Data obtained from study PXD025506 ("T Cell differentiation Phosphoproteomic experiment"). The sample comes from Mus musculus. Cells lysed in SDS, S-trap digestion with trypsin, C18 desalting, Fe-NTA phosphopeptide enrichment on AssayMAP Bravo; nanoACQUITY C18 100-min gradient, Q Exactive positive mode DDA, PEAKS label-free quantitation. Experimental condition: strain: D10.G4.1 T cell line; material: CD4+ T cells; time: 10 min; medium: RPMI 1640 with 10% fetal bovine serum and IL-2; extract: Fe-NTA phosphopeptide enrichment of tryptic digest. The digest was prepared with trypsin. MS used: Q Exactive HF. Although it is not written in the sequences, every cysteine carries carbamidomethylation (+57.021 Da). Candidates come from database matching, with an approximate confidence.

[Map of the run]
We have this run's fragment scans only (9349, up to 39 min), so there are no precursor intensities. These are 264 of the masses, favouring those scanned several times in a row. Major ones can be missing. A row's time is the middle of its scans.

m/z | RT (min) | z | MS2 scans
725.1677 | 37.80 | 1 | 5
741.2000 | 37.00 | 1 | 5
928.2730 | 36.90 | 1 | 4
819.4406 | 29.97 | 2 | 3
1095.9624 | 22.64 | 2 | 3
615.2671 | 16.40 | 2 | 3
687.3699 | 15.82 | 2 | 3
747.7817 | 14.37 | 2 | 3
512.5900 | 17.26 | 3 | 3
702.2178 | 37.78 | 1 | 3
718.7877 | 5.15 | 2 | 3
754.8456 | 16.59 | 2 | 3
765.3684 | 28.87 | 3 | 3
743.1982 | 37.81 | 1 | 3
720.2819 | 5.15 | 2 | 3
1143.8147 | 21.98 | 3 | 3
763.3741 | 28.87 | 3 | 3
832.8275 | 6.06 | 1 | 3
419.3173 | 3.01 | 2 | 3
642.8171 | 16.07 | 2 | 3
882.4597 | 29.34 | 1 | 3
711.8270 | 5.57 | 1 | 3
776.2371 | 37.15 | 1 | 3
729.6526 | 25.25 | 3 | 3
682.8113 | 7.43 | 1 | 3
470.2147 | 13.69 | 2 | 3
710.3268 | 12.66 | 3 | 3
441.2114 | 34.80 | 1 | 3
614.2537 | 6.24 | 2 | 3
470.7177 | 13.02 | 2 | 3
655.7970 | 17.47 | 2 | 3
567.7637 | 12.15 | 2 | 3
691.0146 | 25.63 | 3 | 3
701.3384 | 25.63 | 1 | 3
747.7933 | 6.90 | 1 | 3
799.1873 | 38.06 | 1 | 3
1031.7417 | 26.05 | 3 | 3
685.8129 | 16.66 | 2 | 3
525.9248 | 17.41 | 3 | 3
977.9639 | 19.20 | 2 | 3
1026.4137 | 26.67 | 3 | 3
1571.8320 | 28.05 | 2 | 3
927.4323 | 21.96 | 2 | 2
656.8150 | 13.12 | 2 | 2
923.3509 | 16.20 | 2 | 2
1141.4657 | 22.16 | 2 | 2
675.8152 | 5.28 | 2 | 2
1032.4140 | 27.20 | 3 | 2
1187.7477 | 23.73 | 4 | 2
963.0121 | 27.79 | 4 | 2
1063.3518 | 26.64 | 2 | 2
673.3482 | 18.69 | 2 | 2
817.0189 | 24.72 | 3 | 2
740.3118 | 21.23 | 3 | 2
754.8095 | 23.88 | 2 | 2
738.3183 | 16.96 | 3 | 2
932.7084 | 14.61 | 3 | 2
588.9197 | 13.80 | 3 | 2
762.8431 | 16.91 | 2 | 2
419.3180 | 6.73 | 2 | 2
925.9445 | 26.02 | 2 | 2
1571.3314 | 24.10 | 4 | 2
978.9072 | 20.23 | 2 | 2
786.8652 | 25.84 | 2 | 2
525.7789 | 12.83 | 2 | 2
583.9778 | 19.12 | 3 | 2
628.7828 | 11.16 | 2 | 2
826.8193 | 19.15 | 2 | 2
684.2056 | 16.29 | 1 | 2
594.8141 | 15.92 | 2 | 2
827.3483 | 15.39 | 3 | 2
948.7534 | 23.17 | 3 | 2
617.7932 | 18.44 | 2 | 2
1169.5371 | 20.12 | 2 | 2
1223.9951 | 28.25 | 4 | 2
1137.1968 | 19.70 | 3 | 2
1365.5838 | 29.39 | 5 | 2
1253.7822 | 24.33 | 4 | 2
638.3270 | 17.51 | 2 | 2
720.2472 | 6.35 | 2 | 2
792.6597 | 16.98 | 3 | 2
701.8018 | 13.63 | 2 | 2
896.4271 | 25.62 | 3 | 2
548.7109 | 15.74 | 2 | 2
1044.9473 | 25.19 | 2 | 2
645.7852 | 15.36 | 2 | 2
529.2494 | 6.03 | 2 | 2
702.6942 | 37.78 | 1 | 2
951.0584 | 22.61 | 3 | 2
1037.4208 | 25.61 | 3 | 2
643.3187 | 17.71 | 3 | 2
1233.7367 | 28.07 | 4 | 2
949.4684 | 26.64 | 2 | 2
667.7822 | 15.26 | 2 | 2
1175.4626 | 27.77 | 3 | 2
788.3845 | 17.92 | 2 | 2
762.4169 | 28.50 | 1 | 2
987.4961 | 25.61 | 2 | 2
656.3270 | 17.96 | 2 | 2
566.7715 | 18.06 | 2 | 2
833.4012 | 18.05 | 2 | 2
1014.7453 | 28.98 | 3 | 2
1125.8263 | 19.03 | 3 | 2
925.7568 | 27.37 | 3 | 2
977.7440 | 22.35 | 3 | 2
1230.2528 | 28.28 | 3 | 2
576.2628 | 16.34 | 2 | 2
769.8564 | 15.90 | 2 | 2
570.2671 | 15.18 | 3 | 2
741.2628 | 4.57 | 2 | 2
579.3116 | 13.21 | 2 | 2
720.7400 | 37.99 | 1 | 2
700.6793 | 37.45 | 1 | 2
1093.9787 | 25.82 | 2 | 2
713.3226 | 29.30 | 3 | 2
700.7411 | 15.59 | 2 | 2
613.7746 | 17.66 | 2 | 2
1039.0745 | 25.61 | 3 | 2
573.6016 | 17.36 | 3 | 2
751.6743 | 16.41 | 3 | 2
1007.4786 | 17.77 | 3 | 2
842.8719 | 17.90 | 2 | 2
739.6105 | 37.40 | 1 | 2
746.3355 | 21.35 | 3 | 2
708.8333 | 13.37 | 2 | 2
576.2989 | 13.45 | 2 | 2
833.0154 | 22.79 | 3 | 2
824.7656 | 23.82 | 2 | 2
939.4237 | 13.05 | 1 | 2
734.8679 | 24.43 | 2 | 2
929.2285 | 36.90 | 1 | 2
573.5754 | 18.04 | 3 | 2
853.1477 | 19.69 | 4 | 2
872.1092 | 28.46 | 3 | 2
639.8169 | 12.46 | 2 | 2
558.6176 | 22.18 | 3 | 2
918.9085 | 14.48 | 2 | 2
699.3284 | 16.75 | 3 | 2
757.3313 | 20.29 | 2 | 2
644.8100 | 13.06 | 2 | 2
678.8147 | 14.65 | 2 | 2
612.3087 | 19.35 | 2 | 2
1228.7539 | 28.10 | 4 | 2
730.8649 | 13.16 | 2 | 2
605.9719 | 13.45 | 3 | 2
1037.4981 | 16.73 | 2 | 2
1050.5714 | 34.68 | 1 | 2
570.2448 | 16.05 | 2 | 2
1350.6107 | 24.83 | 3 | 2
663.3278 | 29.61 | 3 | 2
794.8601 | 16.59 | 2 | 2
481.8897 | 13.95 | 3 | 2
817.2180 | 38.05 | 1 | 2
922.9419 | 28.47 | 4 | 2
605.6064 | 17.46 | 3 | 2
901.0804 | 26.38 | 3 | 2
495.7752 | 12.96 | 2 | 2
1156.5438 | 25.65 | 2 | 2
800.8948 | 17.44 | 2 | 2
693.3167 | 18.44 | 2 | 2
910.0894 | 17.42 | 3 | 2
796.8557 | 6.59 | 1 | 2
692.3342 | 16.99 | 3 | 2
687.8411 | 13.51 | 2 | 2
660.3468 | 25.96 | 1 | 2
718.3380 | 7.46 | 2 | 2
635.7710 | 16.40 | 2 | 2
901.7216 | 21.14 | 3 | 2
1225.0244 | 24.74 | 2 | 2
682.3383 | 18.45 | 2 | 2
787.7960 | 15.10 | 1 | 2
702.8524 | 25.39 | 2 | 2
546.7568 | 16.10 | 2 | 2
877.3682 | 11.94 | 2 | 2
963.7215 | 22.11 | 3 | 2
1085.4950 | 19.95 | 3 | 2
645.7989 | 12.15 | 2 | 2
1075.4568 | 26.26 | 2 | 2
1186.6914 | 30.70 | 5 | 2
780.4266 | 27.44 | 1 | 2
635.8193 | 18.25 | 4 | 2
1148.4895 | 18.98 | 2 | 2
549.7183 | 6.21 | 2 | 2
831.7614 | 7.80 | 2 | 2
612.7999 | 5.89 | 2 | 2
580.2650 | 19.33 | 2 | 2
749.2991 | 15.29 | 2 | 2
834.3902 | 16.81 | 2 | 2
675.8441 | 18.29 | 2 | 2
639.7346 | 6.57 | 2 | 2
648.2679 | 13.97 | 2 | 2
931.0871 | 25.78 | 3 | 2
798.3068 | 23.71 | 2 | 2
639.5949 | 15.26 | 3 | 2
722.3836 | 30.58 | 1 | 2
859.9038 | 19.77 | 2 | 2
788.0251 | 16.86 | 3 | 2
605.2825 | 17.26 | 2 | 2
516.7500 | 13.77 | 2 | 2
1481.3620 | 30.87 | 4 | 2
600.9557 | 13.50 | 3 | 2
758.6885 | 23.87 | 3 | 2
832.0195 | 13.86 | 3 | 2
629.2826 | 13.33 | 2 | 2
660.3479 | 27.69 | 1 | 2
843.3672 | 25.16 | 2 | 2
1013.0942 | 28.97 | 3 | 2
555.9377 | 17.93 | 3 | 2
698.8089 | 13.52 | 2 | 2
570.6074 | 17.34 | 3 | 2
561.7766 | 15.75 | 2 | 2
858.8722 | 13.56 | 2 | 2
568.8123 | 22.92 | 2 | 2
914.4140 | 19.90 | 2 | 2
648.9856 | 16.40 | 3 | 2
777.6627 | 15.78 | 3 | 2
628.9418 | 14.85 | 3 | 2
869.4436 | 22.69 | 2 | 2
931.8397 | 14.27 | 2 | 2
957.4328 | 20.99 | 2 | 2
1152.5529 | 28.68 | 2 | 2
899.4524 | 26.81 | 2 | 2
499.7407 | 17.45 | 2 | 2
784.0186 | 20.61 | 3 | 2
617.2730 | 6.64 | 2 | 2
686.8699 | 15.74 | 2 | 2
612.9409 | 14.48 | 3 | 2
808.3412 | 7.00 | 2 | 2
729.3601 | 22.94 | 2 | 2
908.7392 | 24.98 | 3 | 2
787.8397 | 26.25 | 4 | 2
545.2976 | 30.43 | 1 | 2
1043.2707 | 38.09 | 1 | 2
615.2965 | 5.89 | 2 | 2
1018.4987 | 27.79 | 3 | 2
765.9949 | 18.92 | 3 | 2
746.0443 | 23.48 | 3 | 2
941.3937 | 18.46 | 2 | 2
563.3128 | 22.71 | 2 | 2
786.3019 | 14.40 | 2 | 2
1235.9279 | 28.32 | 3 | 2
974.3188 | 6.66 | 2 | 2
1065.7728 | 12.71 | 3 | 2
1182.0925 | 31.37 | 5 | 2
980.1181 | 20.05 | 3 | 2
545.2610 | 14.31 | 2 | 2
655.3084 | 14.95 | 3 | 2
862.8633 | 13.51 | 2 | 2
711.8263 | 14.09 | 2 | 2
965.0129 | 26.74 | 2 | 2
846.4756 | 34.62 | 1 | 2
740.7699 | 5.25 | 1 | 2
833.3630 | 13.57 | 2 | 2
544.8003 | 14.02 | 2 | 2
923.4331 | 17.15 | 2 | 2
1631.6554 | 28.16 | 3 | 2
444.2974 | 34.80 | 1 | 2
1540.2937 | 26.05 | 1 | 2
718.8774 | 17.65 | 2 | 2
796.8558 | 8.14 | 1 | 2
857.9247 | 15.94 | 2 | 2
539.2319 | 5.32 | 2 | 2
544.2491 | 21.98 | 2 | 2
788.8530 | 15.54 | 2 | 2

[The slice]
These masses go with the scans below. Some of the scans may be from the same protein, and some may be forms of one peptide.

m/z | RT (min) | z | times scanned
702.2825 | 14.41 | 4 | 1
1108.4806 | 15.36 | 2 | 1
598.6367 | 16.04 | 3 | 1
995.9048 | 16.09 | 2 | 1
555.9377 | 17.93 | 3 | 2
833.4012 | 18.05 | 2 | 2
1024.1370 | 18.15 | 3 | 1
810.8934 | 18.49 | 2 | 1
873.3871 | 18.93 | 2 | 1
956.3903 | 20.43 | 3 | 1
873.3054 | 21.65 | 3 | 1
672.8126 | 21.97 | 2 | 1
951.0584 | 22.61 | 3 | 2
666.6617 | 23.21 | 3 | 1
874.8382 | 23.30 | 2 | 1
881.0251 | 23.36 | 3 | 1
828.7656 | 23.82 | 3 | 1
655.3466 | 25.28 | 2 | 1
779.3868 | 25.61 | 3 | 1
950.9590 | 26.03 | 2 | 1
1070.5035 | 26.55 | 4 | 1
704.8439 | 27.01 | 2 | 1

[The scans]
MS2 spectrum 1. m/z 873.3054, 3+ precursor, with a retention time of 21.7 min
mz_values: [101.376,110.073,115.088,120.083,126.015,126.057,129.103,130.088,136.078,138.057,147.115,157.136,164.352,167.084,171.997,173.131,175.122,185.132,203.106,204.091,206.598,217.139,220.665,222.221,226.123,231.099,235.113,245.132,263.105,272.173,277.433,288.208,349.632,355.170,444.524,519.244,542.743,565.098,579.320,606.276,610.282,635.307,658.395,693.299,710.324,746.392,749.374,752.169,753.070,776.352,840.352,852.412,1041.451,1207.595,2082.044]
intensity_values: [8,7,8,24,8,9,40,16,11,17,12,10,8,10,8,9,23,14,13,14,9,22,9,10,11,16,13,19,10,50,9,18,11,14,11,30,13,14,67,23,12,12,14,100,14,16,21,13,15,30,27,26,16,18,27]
Fragment matches:
* 120.083 = F immonium
* 129.103 = a2
* 175.122 = y1
* 272.173 = y2
* 519.244 = y4
* 542.743 = y9++
* 606.276 = y5
* 693.299 = y6
* 776.352 = y7-CH4SO
* 840.352 = y7
Suggested sequence: GVDFES[Phospho]DEDDDDDPFM[Oxidation]SSSCPR
Chance of being right: 60%
Source protein: Double-strand break repair protein MRE11 (Mre11, Q61216), if the peptide is right

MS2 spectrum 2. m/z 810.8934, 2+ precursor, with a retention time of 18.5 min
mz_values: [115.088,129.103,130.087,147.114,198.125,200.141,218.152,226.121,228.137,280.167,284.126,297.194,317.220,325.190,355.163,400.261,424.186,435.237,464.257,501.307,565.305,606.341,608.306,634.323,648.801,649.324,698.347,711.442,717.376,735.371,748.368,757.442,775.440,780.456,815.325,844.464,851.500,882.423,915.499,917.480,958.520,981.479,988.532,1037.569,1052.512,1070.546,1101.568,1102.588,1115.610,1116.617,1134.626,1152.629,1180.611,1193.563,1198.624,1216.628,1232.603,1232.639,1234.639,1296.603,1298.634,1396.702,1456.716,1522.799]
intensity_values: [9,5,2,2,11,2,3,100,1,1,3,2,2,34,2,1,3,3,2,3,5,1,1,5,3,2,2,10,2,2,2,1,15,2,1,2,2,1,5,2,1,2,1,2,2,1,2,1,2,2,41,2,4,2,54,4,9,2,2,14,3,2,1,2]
Fragment matches:
* 129.103 = y1-H2O
* 130.087 = y1-NH3
* 147.114 = y1
* 198.125 = a2
* 200.141 = y2-H2O
* 218.152 = y2
* 226.121 = b2
* 228.137 = QV internal
* 284.126 = PGE internal
* 297.194 = a3
* 317.220 = y3
* 325.190 = b3
* 355.163 = PGEA internal
* 400.261 = y4-CH4SO
* 464.257 = y4
* 501.307 = y5-CH4SO
* 565.305 = y5
* 608.306 = b6
* 648.801 = y12++
* 698.347 = y13++
* 711.442 = y7-CH4SO
* 748.368 = b8-H3PO4
* 757.442 = y7-H2O
* 775.440 = y7
* 844.464 = y8-H3PO4
* 915.499 = y9-H3PO4
* 958.520 = b10-H3PO4
* 1101.568 = y11-H3PO4
* 1198.624 = y12-H3PO4
* 1232.603 = y12-CH4SO
* 1296.603 = y12
Suggested sequence: PQVPGEAS[Phospho]PITM[Oxidation]VAK
Chance of being right: 99%
Source protein: Phosphatidylinositol 3,4,5-trisphosphate 5-phosphatase 1 (Inpp5d, Q9ES52)

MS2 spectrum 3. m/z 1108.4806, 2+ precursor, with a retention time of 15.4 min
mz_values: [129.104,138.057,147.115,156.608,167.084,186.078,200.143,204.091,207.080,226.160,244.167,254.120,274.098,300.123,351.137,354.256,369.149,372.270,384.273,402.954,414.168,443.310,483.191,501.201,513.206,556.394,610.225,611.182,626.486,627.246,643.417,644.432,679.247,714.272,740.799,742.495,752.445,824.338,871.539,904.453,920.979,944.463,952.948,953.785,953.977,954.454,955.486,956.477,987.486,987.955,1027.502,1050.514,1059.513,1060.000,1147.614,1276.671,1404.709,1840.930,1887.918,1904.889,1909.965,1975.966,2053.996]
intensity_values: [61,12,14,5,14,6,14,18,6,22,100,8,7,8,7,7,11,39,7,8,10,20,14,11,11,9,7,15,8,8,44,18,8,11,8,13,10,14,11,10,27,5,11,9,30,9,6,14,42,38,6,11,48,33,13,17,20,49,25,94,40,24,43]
Fragment matches:
* 129.104 = y1-H2O
* 147.115 = y1
* 244.167 = y2
* 300.123 = PSD internal
* 354.256 = y3-H2O
* 372.270 = y3
* 414.168 = PSDN internal
* 443.310 = y4
* 501.201 = PSDNS internal
* 513.206 = b6-H3PO4
* 556.394 = y5
* 611.182 = b6
* 627.246 = b7-H3PO4
* 643.417 = y6
* 714.272 = b8-H3PO4
* 742.495 = y7
* 871.539 = y8
* 952.948 = y18++
* 987.486 = y19-H3PO4++
* 1059.513 = prec-H3PO4++
* 1147.614 = y10
* 1276.671 = y11
* 1404.709 = y13
* 1904.889 = y18
Suggested sequence: SGS[Phospho]PSDNSGAEEM[Oxidation]EVSLAKPK
Chance of being right: 75%
Next best: S[Phospho]GSPSDNSGAEEM[Oxidation]EVSLAKPK, probability 20%
Source protein: RAC-alpha serine/threonine-protein kinase (Akt1, P31750)

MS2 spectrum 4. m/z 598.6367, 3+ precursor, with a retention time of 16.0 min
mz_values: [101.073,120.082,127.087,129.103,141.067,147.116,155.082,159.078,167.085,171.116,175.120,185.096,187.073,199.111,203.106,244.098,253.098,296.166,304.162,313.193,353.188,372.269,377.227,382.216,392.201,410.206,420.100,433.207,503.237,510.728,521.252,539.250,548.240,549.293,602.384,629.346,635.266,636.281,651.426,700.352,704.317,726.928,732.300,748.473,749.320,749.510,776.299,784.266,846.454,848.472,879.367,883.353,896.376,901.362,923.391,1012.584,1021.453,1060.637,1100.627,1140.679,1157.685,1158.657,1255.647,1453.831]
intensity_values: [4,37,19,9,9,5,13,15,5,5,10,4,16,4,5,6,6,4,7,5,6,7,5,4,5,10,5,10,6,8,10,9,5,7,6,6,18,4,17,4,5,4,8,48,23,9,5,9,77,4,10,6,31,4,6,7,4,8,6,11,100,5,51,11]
Fragment matches:
* 127.087 = GP-CO internal
* 129.103 = y1-H2O
* 155.082 = GP internal
* 159.078 = a2
* 187.073 = b2
* 410.206 = PPSQ internal
* 521.252 = y4-H2O
* 539.250 = b6
* 651.426 = y6-H3PO4
* 726.928 = y14-H3PO4++
* 748.473 = y7-H3PO4
* 846.454 = y7
* 1157.685 = y11-H3PO4
* 1255.647 = b13
Suggested sequence: GEGPPTPPSQPPLS[Phospho]PKK
Chance of being right: 90%
Source protein: Phosphatidylinositol 3,4,5-trisphosphate 5-phosphatase 1 (Inpp5d, Q9ES52)

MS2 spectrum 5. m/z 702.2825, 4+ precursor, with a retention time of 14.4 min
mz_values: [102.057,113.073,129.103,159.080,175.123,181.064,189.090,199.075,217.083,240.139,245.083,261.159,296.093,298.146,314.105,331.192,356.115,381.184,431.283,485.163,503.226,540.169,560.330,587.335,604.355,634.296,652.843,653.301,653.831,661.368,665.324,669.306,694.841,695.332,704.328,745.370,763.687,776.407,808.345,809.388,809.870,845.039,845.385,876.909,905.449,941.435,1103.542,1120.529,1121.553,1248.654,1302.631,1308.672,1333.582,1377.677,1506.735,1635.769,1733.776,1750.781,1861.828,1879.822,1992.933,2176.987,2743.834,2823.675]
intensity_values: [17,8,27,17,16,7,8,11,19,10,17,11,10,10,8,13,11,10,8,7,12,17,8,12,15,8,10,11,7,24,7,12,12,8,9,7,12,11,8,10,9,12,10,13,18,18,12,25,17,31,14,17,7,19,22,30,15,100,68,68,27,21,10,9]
Fragment matches:
* 102.057 = E immonium
* 159.080 = b2
* 175.123 = y1
* 189.090 = SE-CO internal
* 199.075 = SE-H2O internal
* 217.083 = SE internal
* 331.192 = y5++
* 431.283 = y3
* 560.330 = y4
* 661.368 = y5
* 776.407 = y6
* 809.388 = y13-H2O++
* 809.870 = y13-NH3++
* 905.449 = y7
* 1120.529 = y9
* 1248.654 = y10
* 1377.677 = y11
* 1506.735 = y12
* 1635.769 = y13
* 1733.776 = y14-NH3
* 1750.781 = y14
* 1861.828 = y15-H2O
* 1879.822 = y15
* 1992.933 = y16
* 2176.987 = y18-H3PO4
Suggested sequence: ASEDES[Phospho]DLEDEEEKSQEDTEQKR
Chance of being right: 85%
Source protein: DNA replication licensing factor MCM3 (Mcm3, P25206)

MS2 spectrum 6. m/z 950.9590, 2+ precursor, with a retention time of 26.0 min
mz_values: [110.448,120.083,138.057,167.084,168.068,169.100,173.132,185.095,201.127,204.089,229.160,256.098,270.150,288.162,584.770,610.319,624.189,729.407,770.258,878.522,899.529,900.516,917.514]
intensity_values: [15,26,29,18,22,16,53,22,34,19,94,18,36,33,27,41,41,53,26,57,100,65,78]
Fragment matches: none
Suggested sequence: none found

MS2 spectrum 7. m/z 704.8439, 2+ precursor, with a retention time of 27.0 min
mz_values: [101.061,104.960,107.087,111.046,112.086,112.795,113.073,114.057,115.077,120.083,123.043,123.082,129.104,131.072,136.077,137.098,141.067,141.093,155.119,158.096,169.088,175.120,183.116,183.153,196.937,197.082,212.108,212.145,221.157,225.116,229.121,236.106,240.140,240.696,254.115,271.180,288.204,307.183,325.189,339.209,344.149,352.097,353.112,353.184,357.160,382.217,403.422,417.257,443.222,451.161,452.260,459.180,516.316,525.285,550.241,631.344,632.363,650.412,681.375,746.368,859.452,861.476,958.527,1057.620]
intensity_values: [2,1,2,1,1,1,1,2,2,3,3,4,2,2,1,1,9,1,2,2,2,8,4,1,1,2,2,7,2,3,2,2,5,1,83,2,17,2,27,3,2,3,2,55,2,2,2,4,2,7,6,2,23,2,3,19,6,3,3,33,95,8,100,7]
Fragment matches:
* 112.086 = R-NH3 immonium
* 114.057 = b1
* 158.096 = y1-NH3
* 175.120 = y1
* 229.121 = LD internal
* 254.115 = b3-H3PO4
* 271.180 = y2-NH3
* 288.204 = y2
* 344.149 = LDD internal
* 353.184 = b4-H3PO4
* 451.161 = b4
* 516.316 = y4
* 631.344 = y5
* 746.368 = y6
* 859.452 = y7
* 958.527 = y8
Suggested sequence: [Acetyl]-AGT[Phospho]VVLDDVELR
Chance of being right: 99%
Source protein: DNA replication licensing factor MCM3 (Mcm3, P25206)

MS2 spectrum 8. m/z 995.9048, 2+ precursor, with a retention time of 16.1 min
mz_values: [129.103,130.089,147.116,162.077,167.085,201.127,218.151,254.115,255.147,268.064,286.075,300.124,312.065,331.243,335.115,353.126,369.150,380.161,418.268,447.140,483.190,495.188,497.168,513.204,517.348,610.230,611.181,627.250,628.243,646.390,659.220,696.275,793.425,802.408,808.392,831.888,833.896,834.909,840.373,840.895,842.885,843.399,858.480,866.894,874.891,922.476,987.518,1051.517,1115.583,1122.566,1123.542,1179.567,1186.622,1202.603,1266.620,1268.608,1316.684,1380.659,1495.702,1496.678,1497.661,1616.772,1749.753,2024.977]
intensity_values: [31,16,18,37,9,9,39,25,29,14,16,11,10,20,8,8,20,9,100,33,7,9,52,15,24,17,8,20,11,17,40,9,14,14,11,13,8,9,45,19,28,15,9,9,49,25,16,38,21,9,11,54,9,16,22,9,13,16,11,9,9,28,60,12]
Fragment matches:
* 129.103 = y1-H2O
* 130.089 = y1-NH3
* 147.116 = y1
* 201.127 = y2-NH3
* 218.151 = y2
* 300.124 = PSD internal
* 312.065 = b3
* 331.243 = y3
* 418.268 = y4
* 513.204 = b6-H3PO4
* 517.348 = y5
* 611.181 = b6
* 627.250 = b7-H3PO4
* 646.390 = y6
* 793.425 = y7
* 808.392 = y16-CH4SO++
* 831.888 = y16-NH3++
* 840.373 = y16++
* 874.891 = y17-H3PO4++
* 922.476 = y8
* 987.518 = y9-CH4SO
* 1051.517 = y9
* 1115.583 = y11-CH4SO
* 1122.566 = y10
* 1179.567 = y11
* 1202.603 = y12-CH4SO
* 1266.620 = y12
* 1380.659 = y13
* 1495.702 = y14
Suggested sequence: SGS[Phospho]PSDNSGAEEM[Oxidation]EVSLAK
Chance of being right: 95%
Source protein: RAC-alpha serine/threonine-protein kinase (Akt1, P31750)

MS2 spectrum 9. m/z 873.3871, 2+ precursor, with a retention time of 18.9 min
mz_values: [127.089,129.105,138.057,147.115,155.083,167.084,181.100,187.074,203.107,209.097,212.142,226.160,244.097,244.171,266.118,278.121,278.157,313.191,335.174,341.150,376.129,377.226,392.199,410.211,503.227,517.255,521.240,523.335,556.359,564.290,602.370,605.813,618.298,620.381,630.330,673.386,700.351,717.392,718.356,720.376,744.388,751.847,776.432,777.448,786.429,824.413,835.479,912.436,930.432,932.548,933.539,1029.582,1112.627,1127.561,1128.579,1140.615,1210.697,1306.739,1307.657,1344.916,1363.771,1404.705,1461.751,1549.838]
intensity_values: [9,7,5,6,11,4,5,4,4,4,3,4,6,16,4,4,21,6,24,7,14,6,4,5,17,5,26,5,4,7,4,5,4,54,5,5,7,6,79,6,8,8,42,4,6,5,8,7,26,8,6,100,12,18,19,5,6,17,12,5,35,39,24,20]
Fragment matches:
* 127.089 = GP-CO internal
* 129.105 = y1-H2O
* 147.115 = y1
* 155.083 = GP internal
* 187.074 = b2
* 226.160 = y2-H2O
* 244.097 = b3
* 244.171 = y2
* 313.191 = y3-H3PO4
* 341.150 = b4
* 376.129 = PPT[Phospho] internal
* 410.211 = PPSQ internal
* 521.240 = b6-H3PO4
* 523.335 = y5-H3PO4
* 564.290 = y10++
* 605.813 = y11-H3PO4++
* 618.298 = b7-H3PO4
* 620.381 = y6-H3PO4
* 700.351 = y6-H2O
* 718.356 = y6
* 751.847 = y13++
* 824.413 = prec-H3PO4++
* 835.479 = y8-H3PO4
* 930.432 = b10-H3PO4
* 1029.582 = y10-H3PO4
* 1127.561 = y10
* 1307.657 = y12-H3PO4
* 1404.705 = y13-H3PO4
* 1461.751 = y14-H3PO4
Suggested sequence: GEGPPT[Phospho]PPSQPPLS[Phospho]PK
Chance of being right: 99%
Source protein: Phosphatidylinositol 3,4,5-trisphosphate 5-phosphatase 1 (Inpp5d, Q9ES52)

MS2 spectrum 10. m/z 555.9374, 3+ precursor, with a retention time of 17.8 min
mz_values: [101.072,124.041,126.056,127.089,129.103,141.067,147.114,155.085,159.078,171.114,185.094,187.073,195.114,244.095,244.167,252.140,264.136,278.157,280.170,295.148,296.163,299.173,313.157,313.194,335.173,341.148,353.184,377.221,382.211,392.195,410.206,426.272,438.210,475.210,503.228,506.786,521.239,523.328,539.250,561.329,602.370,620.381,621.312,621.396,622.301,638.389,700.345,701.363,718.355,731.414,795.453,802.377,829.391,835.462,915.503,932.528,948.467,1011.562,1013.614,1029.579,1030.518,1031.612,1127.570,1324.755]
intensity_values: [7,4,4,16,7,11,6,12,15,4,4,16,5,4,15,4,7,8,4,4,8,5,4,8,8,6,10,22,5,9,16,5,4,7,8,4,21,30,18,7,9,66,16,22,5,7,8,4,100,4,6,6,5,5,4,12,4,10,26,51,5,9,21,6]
Relative to scan 9, this peptide measures about 79.97 Da lighter. The peaks in common include scan 9's b2, b3, b4, y1, y2, y6 and y10.
Fragment matches:
* 101.072 = Q immonium
* 129.103 = y1-H2O
* 147.114 = y1
* 159.078 = a2
* 185.094 = PS internal
* 187.073 = b2
* 195.114 = PP internal
* 244.095 = b3
* 244.167 = y2
* 296.163 = PPT internal
* 341.148 = b4
* 353.184 = GPPT internal
* 410.206 = PPSQ internal
* 426.272 = y4-H3PO4
* 521.239 = b6-H2O
* 523.328 = y5-H3PO4
* 539.250 = b6
* 620.381 = y6-H3PO4
* 621.312 = y5
* 700.345 = y6-H2O
* 718.355 = y6
* 802.377 = b9-H2O
* 829.391 = y7-NH3
* 932.528 = y9-H3PO4
* 1029.579 = y10-H3PO4
* 1127.570 = y10
Suggested sequence: GEGPPTPPSQPPLS[Phospho]PK
Chance of being right: 99%
Source protein: Phosphatidylinositol 3,4,5-trisphosphate 5-phosphatase 1 (Inpp5d, Q9ES52)

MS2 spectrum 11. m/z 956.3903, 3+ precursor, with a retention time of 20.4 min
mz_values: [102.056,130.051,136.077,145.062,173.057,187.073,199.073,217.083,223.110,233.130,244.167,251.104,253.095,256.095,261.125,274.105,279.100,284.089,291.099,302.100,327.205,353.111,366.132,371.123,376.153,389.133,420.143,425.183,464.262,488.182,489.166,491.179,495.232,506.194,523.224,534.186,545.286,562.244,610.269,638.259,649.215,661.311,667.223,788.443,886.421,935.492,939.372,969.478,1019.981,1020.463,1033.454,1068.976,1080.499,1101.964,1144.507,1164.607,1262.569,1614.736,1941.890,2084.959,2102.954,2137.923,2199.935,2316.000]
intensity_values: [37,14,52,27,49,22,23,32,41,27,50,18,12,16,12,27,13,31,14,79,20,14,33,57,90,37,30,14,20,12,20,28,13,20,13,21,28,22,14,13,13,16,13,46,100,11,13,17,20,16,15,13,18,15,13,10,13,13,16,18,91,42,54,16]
Fragment matches:
* 102.056 = E immonium
* 136.077 = Y immonium
* 145.062 = a2
* 173.057 = b2
* 187.073 = GE internal
* 199.073 = ES-H2O internal
* 217.083 = ES internal
* 223.110 = SY-CO internal
* 233.130 = PY-CO internal
* 244.167 = y2
* 251.104 = SY internal
* 261.125 = PY internal
* 274.105 = a3
* 279.100 = YD internal
* 284.089 = b3-H2O
* 302.100 = b3
* 327.205 = y3-H3PO4
* 366.132 = SYD internal
* 371.123 = b4-H2O
* 376.153 = YDP internal
* 389.133 = b4
* 425.183 = y3
* 464.262 = y4-H3PO4
* 491.179 = DPYD internal
* 506.194 = ETQM[Oxidation] internal
* 523.224 = PYDF internal
* 534.186 = b5-H2O
* 562.244 = y4
* 649.215 = b6-H2O
* 661.311 = y5
* 667.223 = b6
* 788.443 = y7-H3PO4
* 886.421 = y7
* 935.492 = y8-H3PO4
* 1033.454 = y8
* 1262.569 = y10
* 1614.736 = y14-CH4SO
* 2102.954 = y18-H3PO4
Suggested sequence: DGESYDPYDFSEAETQM[Oxidation]PQVHT[Phospho]PK
Chance of being right: 90%
Source protein: DNA replication licensing factor MCM3 (Mcm3, P25206)

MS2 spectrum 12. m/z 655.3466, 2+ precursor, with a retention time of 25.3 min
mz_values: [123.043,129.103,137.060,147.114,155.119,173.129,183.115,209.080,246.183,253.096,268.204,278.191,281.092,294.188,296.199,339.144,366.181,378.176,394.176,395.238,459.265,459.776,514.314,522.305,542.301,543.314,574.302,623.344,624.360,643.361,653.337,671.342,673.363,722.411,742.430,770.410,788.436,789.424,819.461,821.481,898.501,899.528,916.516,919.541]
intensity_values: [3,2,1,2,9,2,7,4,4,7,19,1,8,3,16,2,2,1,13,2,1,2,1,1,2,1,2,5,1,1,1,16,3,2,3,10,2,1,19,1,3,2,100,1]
Fragment matches:
* 129.103 = y1-H2O
* 147.114 = y1
* 183.115 = b2-H3PO4
* 246.183 = y2
* 253.096 = a2
* 281.092 = b2
* 296.199 = b3-H3PO4
* 366.181 = a3
* 394.176 = b3
* 542.301 = PPVTF internal
* 623.344 = y5
* 671.342 = PPVTFE internal
* 673.363 = PVTFEV internal
* 722.411 = y6
* 819.461 = y7
* 898.501 = y8-H2O
* 916.516 = y8
Suggested sequence: S[Phospho]LIPPVTFEVK
Chance of being right: 99%
Source protein: Phosphatidylinositol 3,4,5-trisphosphate 5-phosphatase 1 (Inpp5d, Q9ES52)

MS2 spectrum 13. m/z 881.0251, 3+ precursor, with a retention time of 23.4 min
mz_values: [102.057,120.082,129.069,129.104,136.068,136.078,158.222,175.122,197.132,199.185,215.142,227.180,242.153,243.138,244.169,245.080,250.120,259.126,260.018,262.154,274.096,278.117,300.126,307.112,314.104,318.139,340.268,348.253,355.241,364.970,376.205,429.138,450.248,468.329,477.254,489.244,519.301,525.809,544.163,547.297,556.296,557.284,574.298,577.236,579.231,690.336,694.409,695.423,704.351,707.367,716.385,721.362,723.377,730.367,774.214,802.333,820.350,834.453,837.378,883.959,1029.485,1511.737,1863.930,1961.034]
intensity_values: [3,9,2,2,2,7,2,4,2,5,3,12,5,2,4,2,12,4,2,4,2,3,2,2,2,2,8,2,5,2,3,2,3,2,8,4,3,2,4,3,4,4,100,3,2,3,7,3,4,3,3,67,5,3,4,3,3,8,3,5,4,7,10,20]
Fragment matches:
* 102.057 = E immonium
* 120.082 = F immonium
* 136.078 = Y immonium
* 175.122 = y1
* 197.132 = TI-H2O internal
* 215.142 = TI internal
* 243.138 = IE internal
* 245.080 = DE internal
* 250.120 = a2
* 262.154 = y2
* 278.117 = b2
* 376.205 = y3
* 477.254 = y4
* 556.296 = y5-H2O
* 557.284 = y5-NH3
* 574.298 = y5
* 577.236 = b5-H2O
* 704.351 = y6-NH3
* 721.362 = y6
* 820.350 = b7-NH3
* 834.453 = y7
* 837.378 = b7
Suggested sequence: NYSETIEVDDS[Phospho]DEDDIFPTNSR
Chance of being right: 90%
Source protein: Double-strand break repair protein MRE11 (Mre11, Q61216)

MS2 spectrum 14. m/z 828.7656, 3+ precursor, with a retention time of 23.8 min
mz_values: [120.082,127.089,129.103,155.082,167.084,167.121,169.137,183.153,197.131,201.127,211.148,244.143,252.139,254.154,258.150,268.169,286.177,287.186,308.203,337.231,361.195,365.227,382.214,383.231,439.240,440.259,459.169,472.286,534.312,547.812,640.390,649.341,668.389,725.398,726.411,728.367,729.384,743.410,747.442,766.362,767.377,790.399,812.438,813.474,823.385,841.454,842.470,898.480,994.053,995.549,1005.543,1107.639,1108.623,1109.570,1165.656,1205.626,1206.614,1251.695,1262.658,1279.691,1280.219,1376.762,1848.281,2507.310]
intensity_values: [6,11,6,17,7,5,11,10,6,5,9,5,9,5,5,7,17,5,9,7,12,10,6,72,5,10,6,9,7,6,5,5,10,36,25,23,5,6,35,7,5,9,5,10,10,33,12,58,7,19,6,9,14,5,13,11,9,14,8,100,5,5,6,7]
Fragment matches:
* 127.089 = GP-CO internal
* 155.082 = GP internal
* 197.131 = PV internal
* 244.143 = b2
* 254.154 = GPV internal
* 268.169 = y3-H2O
* 286.177 = y3
* 383.231 = y4
* 440.259 = y5
* 459.169 = PPPS[Phospho] internal
* 547.812 = b11++
* 728.367 = b7
* 747.442 = y8
* 841.454 = b8
* 898.480 = b9
* 995.549 = b10
* 1107.639 = y12-H3PO4
* 1165.656 = b12
* 1205.626 = y12
* 1251.695 = a13
* 1262.658 = b13-NH3
* 1279.691 = b13
* 1376.762 = b14
Suggested sequence: SRPTSQALGPVANPPPS[Phospho]PPLGPPLG
Chance of being right: 90%
Source protein: Chromodomain helicase DNA binding protein 3 (Chd3, A0A5F8MQ82)

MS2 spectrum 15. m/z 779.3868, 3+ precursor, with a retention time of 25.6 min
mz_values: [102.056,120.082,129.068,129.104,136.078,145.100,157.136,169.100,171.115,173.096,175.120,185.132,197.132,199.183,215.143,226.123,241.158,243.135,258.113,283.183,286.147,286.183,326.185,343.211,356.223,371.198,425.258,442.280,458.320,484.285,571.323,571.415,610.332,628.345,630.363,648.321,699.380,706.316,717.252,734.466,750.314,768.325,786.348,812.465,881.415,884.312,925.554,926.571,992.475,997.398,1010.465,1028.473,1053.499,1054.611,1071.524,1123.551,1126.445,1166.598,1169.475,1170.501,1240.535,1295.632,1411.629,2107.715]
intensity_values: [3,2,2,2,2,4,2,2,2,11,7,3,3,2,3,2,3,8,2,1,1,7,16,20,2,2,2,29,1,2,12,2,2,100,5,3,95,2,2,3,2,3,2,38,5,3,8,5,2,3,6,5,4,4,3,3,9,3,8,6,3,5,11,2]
Fragment matches:
* 102.056 = E immonium
* 145.100 = a2
* 173.096 = b2
* 175.120 = y1
* 243.135 = EL internal
* 286.183 = b3
* 326.185 = y3-NH3
* 343.211 = y3
* 356.223 = LEL internal
* 425.258 = y4-NH3
* 442.280 = y4
* 484.285 = b5
* 571.323 = y5
* 610.332 = y6-H2O
* 628.345 = y6
* 699.380 = y7
* 812.465 = y8
* 925.554 = y9
* 1054.611 = y10
* 1169.475 = b12
* 1411.629 = b14
Suggested sequence: TALPTSGSS[Phospho]TGELELLAGEVPAR
Chance of being right: 30%
Next best: TALPTSGS[Phospho]STGELELLAGEVPAR, probability 30%; TALPTS[Phospho]GSSTGELELLAGEVPAR, probability 15%; TALPTSGSST[Phospho]GELELLAGEVPAR, probability 15%
Source protein: Epsin-1 (Epn1, Q80VP1)

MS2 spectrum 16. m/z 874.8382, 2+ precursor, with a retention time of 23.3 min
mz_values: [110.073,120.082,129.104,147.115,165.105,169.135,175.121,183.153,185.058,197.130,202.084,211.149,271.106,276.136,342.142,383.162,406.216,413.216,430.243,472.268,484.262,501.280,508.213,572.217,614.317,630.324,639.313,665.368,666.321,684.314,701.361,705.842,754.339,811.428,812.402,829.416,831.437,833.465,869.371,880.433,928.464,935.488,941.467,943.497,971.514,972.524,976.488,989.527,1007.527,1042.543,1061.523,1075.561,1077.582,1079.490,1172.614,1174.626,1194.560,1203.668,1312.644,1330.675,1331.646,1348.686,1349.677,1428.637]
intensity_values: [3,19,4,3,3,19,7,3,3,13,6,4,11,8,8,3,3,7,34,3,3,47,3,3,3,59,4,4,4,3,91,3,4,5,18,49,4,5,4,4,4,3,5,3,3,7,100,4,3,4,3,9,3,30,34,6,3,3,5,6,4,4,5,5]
Fragment matches:
* 120.082 = F immonium
* 147.115 = y1
* 754.339 = y6
* 1079.490 = y9
Suggested sequence: [Acetyl]-M[Oxidation]S[Phospho]PTDPLDDEDTFK
Chance of being right: 35%
Next best: [Acetyl]-M[Oxidation]SPT[Phospho]DPLDDEDTFK, probability 25%
Source protein: Double-strand break repair protein MRE11 (Mre11, Q61216), if the peptide is right

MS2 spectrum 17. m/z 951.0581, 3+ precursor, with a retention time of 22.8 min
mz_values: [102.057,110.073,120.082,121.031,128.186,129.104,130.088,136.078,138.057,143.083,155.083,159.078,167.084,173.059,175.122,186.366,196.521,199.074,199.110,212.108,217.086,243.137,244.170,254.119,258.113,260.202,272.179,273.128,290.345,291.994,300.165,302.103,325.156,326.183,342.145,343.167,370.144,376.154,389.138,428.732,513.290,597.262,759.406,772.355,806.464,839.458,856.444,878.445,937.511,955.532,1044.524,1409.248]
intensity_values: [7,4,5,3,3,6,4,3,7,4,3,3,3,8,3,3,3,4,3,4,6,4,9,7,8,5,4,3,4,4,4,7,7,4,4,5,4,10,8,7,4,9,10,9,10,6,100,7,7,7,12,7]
Fragment matches:
* 102.057 = E immonium
* 110.073 = H immonium
* 120.082 = F immonium
* 129.104 = y1-H2O
* 130.088 = y1-NH3
* 136.078 = Y immonium
* 173.059 = b2
* 244.170 = y2
* 302.103 = b3
* 389.138 = b4
* 806.464 = y7
* 937.511 = y8
Suggested sequence: DGESY[Phospho]DPYDFSEAETQMPQVHTPK
Chance of being right: 25%
Next best: DGESYDPYDFS[Phospho]EAETQMPQVHTPK, probability 25%; DGESYDPYDFSEAET[Phospho]QMPQVHTPK, probability 25%; DGESYDPY[Phospho]DFSEAETQMPQVHTPK, probability 10%
Source protein: DNA replication licensing factor MCM3 (Mcm3, P25206)

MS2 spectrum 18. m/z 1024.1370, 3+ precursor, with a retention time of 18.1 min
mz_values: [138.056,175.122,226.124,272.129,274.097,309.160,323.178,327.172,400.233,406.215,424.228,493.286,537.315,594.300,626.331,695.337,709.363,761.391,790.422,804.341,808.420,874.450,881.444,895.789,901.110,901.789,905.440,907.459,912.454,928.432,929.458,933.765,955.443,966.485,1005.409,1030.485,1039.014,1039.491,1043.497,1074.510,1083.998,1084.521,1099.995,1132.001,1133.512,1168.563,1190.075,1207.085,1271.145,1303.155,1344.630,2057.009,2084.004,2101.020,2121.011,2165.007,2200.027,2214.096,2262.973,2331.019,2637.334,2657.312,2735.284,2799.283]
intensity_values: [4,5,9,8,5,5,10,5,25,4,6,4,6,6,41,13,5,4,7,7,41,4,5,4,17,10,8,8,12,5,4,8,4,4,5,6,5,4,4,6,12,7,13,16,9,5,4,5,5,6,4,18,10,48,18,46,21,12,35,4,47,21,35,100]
Fragment matches:
* 175.122 = y1
* 272.129 = b3
* 400.233 = y3
* 594.300 = b6
* 626.331 = y5
* 695.337 = b7
* 790.422 = b8-H2O
* 808.420 = b8
* 905.440 = y16-H3PO4++
* 933.765 = y24+++
* 1099.995 = y19-CH4SO++
* 1132.001 = y19++
* 1190.075 = y21-H3PO4++
* 2165.007 = y19-H3PO4
* 2214.096 = b21-CH4SO
* 2262.973 = y19
* 2735.284 = y24-CH4SO
* 2799.283 = y24
Suggested sequence: VGDPPQTLPEEPM[Oxidation]EVQGAERTS[Phospho]PEPQR
Chance of being right: 80%
Next best: VGDPPQTLPEEPM[Oxidation]EVQGAERT[Phospho]SPEPQR, probability 10%
Source protein: Large proline-rich protein BAG6 (Bag6, Q9Z1R2)

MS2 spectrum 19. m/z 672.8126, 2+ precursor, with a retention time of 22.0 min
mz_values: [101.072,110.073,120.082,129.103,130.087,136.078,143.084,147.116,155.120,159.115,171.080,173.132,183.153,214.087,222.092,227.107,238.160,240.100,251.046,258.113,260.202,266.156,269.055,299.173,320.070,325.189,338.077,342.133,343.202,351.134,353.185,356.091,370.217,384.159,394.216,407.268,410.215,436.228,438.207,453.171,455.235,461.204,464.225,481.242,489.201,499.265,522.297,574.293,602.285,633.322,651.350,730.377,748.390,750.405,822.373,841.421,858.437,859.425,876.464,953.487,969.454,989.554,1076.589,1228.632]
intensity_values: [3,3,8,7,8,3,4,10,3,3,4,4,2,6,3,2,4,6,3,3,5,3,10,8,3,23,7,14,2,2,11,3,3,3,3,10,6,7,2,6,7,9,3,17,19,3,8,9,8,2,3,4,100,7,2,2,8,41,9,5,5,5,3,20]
Fragment matches:
* 101.072 = Q immonium
* 120.082 = F immonium
* 129.103 = y1-H2O
* 130.087 = y1-NH3
* 147.116 = y1
* 171.080 = b2-H3PO4
* 251.046 = b2-H2O
* 258.113 = b3-H3PO4
* 260.202 = y2
* 269.055 = b2
* 338.077 = b3-H2O
* 342.133 = PED internal
* 356.091 = b3
* 407.268 = y3
* 489.201 = PEDF internal
* 522.297 = y4
* 602.285 = PEDFI internal
* 633.322 = y5-H2O
* 651.350 = y5
* 730.377 = y6-H2O
* 748.390 = y6
* 858.437 = y7-H2O
* 859.425 = y7-NH3
* 876.464 = y7
Suggested sequence: S[Phospho]TSLQPEDFIK
Chance of being right: 60%
Next best: ST[Phospho]SLQPEDFIK, probability 40%
Source protein: Breast cancer type 1 susceptibility protein homolog (Brca1, P48754)

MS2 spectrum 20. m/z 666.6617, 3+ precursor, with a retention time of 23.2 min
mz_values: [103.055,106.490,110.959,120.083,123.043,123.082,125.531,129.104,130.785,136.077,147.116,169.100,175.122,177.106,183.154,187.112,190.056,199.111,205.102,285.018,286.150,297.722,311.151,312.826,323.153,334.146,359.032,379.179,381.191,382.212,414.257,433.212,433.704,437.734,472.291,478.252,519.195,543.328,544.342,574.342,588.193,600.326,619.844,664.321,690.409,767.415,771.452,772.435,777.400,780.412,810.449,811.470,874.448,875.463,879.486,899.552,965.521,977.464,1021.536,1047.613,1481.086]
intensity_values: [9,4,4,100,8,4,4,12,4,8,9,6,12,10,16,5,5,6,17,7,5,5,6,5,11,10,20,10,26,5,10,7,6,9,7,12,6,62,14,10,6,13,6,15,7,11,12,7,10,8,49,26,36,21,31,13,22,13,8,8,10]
Fragment matches:
* 120.083 = F immonium
* 175.122 = y1
* 286.150 = b2
* 437.734 = y8++
* 478.252 = y4
* 664.321 = y6
* 777.400 = y7
* 780.412 = b7-H3PO4
* 874.448 = y8
* 879.486 = b8-H3PO4
* 977.464 = b8
* 1021.536 = y9
Suggested sequence: ERPTS[Phospho]LNVFPLADGM[Oxidation]VR
Chance of being right: 60%
Next best: ERPT[Phospho]SLNVFPLADGM[Oxidation]VR, probability 30%
Source protein: C-Jun-amino-terminal kinase-interacting protein 3 (Mapk8ip3, Q9ESN9)

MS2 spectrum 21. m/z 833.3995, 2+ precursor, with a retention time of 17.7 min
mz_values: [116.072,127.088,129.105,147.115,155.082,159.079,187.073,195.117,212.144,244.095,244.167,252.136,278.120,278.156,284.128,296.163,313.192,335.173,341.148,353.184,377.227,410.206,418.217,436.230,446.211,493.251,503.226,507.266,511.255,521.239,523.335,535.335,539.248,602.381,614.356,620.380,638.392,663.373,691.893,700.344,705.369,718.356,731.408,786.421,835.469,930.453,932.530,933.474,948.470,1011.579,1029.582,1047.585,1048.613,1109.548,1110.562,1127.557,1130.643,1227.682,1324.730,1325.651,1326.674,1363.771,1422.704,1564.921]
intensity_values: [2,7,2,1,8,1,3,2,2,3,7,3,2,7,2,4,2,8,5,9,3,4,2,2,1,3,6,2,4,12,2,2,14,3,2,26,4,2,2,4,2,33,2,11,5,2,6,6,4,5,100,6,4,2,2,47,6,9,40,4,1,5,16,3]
Same neutral mass as scan 10, at another charge and at about the same time. Recurring here: scan 10's b2, b3, b4, b6, y1, y2, y6 and y10.
Fragment matches:
* 127.088 = GP-CO internal
* 129.105 = y1-H2O
* 147.115 = y1
* 155.082 = GP internal
* 159.079 = a2
* 187.073 = b2
* 244.095 = b3
* 244.167 = y2
* 252.136 = GPP internal
* 284.128 = EGP internal
* 296.163 = PPT internal
* 313.192 = y3-H3PO4
* 341.148 = b4
* 353.184 = GPPT internal
* 410.206 = PPSQ internal
* 511.255 = a6
* 521.239 = b6-H2O
* 523.335 = y5-H3PO4
* 539.248 = b6
* 620.380 = y6-H3PO4
* 700.344 = y6-H2O
* 718.356 = y6
* 835.469 = y8-H3PO4
* 930.453 = b10-H2O
* 932.530 = y9-H3PO4
* 1029.582 = y10-H3PO4
* 1109.548 = y10-H2O
* 1127.557 = y10
* 1130.643 = y11-H3PO4
* 1227.682 = y12-H3PO4
* 1324.730 = y13-H3PO4
* 1325.651 = y12
* 1422.704 = y13
Suggested sequence: GEGPPTPPSQPPLS[Phospho]PK
Chance of being right: 99%
Source protein: Phosphatidylinositol 3,4,5-trisphosphate 5-phosphatase 1 (Inpp5d, Q9ES52)

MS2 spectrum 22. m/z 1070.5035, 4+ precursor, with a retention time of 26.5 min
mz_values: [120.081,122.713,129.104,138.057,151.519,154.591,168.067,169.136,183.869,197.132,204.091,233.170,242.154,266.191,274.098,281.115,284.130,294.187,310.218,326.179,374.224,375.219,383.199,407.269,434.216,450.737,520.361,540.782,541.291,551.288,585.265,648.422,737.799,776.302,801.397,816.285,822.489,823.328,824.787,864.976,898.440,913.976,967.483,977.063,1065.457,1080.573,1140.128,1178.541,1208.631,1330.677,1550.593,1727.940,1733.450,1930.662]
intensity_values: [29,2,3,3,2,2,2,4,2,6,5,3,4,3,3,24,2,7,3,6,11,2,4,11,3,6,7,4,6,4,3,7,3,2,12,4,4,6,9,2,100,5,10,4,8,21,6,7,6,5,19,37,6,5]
Fragment matches: none
Suggested sequence: unidentified

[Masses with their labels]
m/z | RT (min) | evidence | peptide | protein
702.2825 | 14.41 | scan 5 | ASEDES[Phospho]DLEDEEEKSQEDTEQKR | Mcm3
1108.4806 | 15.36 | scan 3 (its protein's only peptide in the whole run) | SGS[Phospho]PSDNSGAEEM[Oxidation]EVSLAKPK (site uncertain) | Akt1 (rests on one peptide)
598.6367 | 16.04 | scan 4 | GEGPPTPPSQPPLS[Phospho]PKK | Inpp5d
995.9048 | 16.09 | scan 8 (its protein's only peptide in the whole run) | SGS[Phospho]PSDNSGAEEM[Oxidation]EVSLAK | Akt1 (rests on one peptide)
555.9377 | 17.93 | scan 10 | GEGPPTPPSQPPLS[Phospho]PK | Inpp5d
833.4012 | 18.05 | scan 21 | GEGPPTPPSQPPLS[Phospho]PK | Inpp5d
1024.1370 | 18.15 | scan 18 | VGDPPQTLPEEPM[Oxidation]EVQGAERTS[Phospho]PEPQR (site uncertain) | Bag6
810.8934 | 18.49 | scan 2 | PQVPGEAS[Phospho]PITM[Oxidation]VAK | Inpp5d
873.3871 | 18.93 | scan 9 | GEGPPT[Phospho]PPSQPPLS[Phospho]PK | Inpp5d
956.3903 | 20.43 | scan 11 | DGESYDPYDFSEAETQM[Oxidation]PQVHT[Phospho]PK | Mcm3
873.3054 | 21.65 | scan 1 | GVDFES[Phospho]DEDDDDDPFM[Oxidation]SSSCPR (uncertain) | Mre11, if the peptide is right
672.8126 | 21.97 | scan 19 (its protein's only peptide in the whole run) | S[Phospho]TSLQPEDFIK (site uncertain) | Brca1 (rests on one peptide)
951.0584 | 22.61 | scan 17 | DGESY[Phospho]DPYDFSEAETQMPQVHTPK (site uncertain) | Mcm3
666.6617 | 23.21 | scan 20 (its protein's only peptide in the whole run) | ERPTS[Phospho]LNVFPLADGM[Oxidation]VR (site uncertain) | Mapk8ip3 (rests on one peptide)
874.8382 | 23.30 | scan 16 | [Acetyl]-M[Oxidation]S[Phospho]PTDPLDDEDTFK (only a guess) | Mre11, if the peptide is right
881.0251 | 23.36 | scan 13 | NYSETIEVDDS[Phospho]DEDDIFPTNSR | Mre11
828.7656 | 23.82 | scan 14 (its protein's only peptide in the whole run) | SRPTSQALGPVANPPPS[Phospho]PPLGPPLG | Chd3 (rests on one peptide)
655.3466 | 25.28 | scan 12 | S[Phospho]LIPPVTFEVK | Inpp5d
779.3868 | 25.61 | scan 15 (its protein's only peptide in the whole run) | TALPTSGSS[Phospho]TGELELLAGEVPAR (site uncertain) | Epn1 (rests on one peptide)
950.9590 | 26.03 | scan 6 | unlabelled | -
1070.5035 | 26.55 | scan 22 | unlabelled | -
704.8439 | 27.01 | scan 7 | [Acetyl]-AGT[Phospho]VVLDDVELR | Mcm3

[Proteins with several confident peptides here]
- Scans 2, 4, 9, 10, 12 and 21: 4 peptides of Phosphatidylinositol 3,4,5-trisphosphate 5-phosphatase 1 (Inpp5d, Q9ES52). These scans cover residues 253-267, 297-307 and 959-975 of its 1191 residues.
- Scans 3 and 8: 2 peptides of RAC-alpha serine/threonine-protein kinase (Akt1, P31750). These scans cover residues 122-142 of its 480 residues.
- Scans 5, 7, 11 and 17: 3 peptides of DNA replication licensing factor MCM3 (Mcm3, P25206). These scans cover residues 2-13, 667-689 and 698-721 of its 812 residues.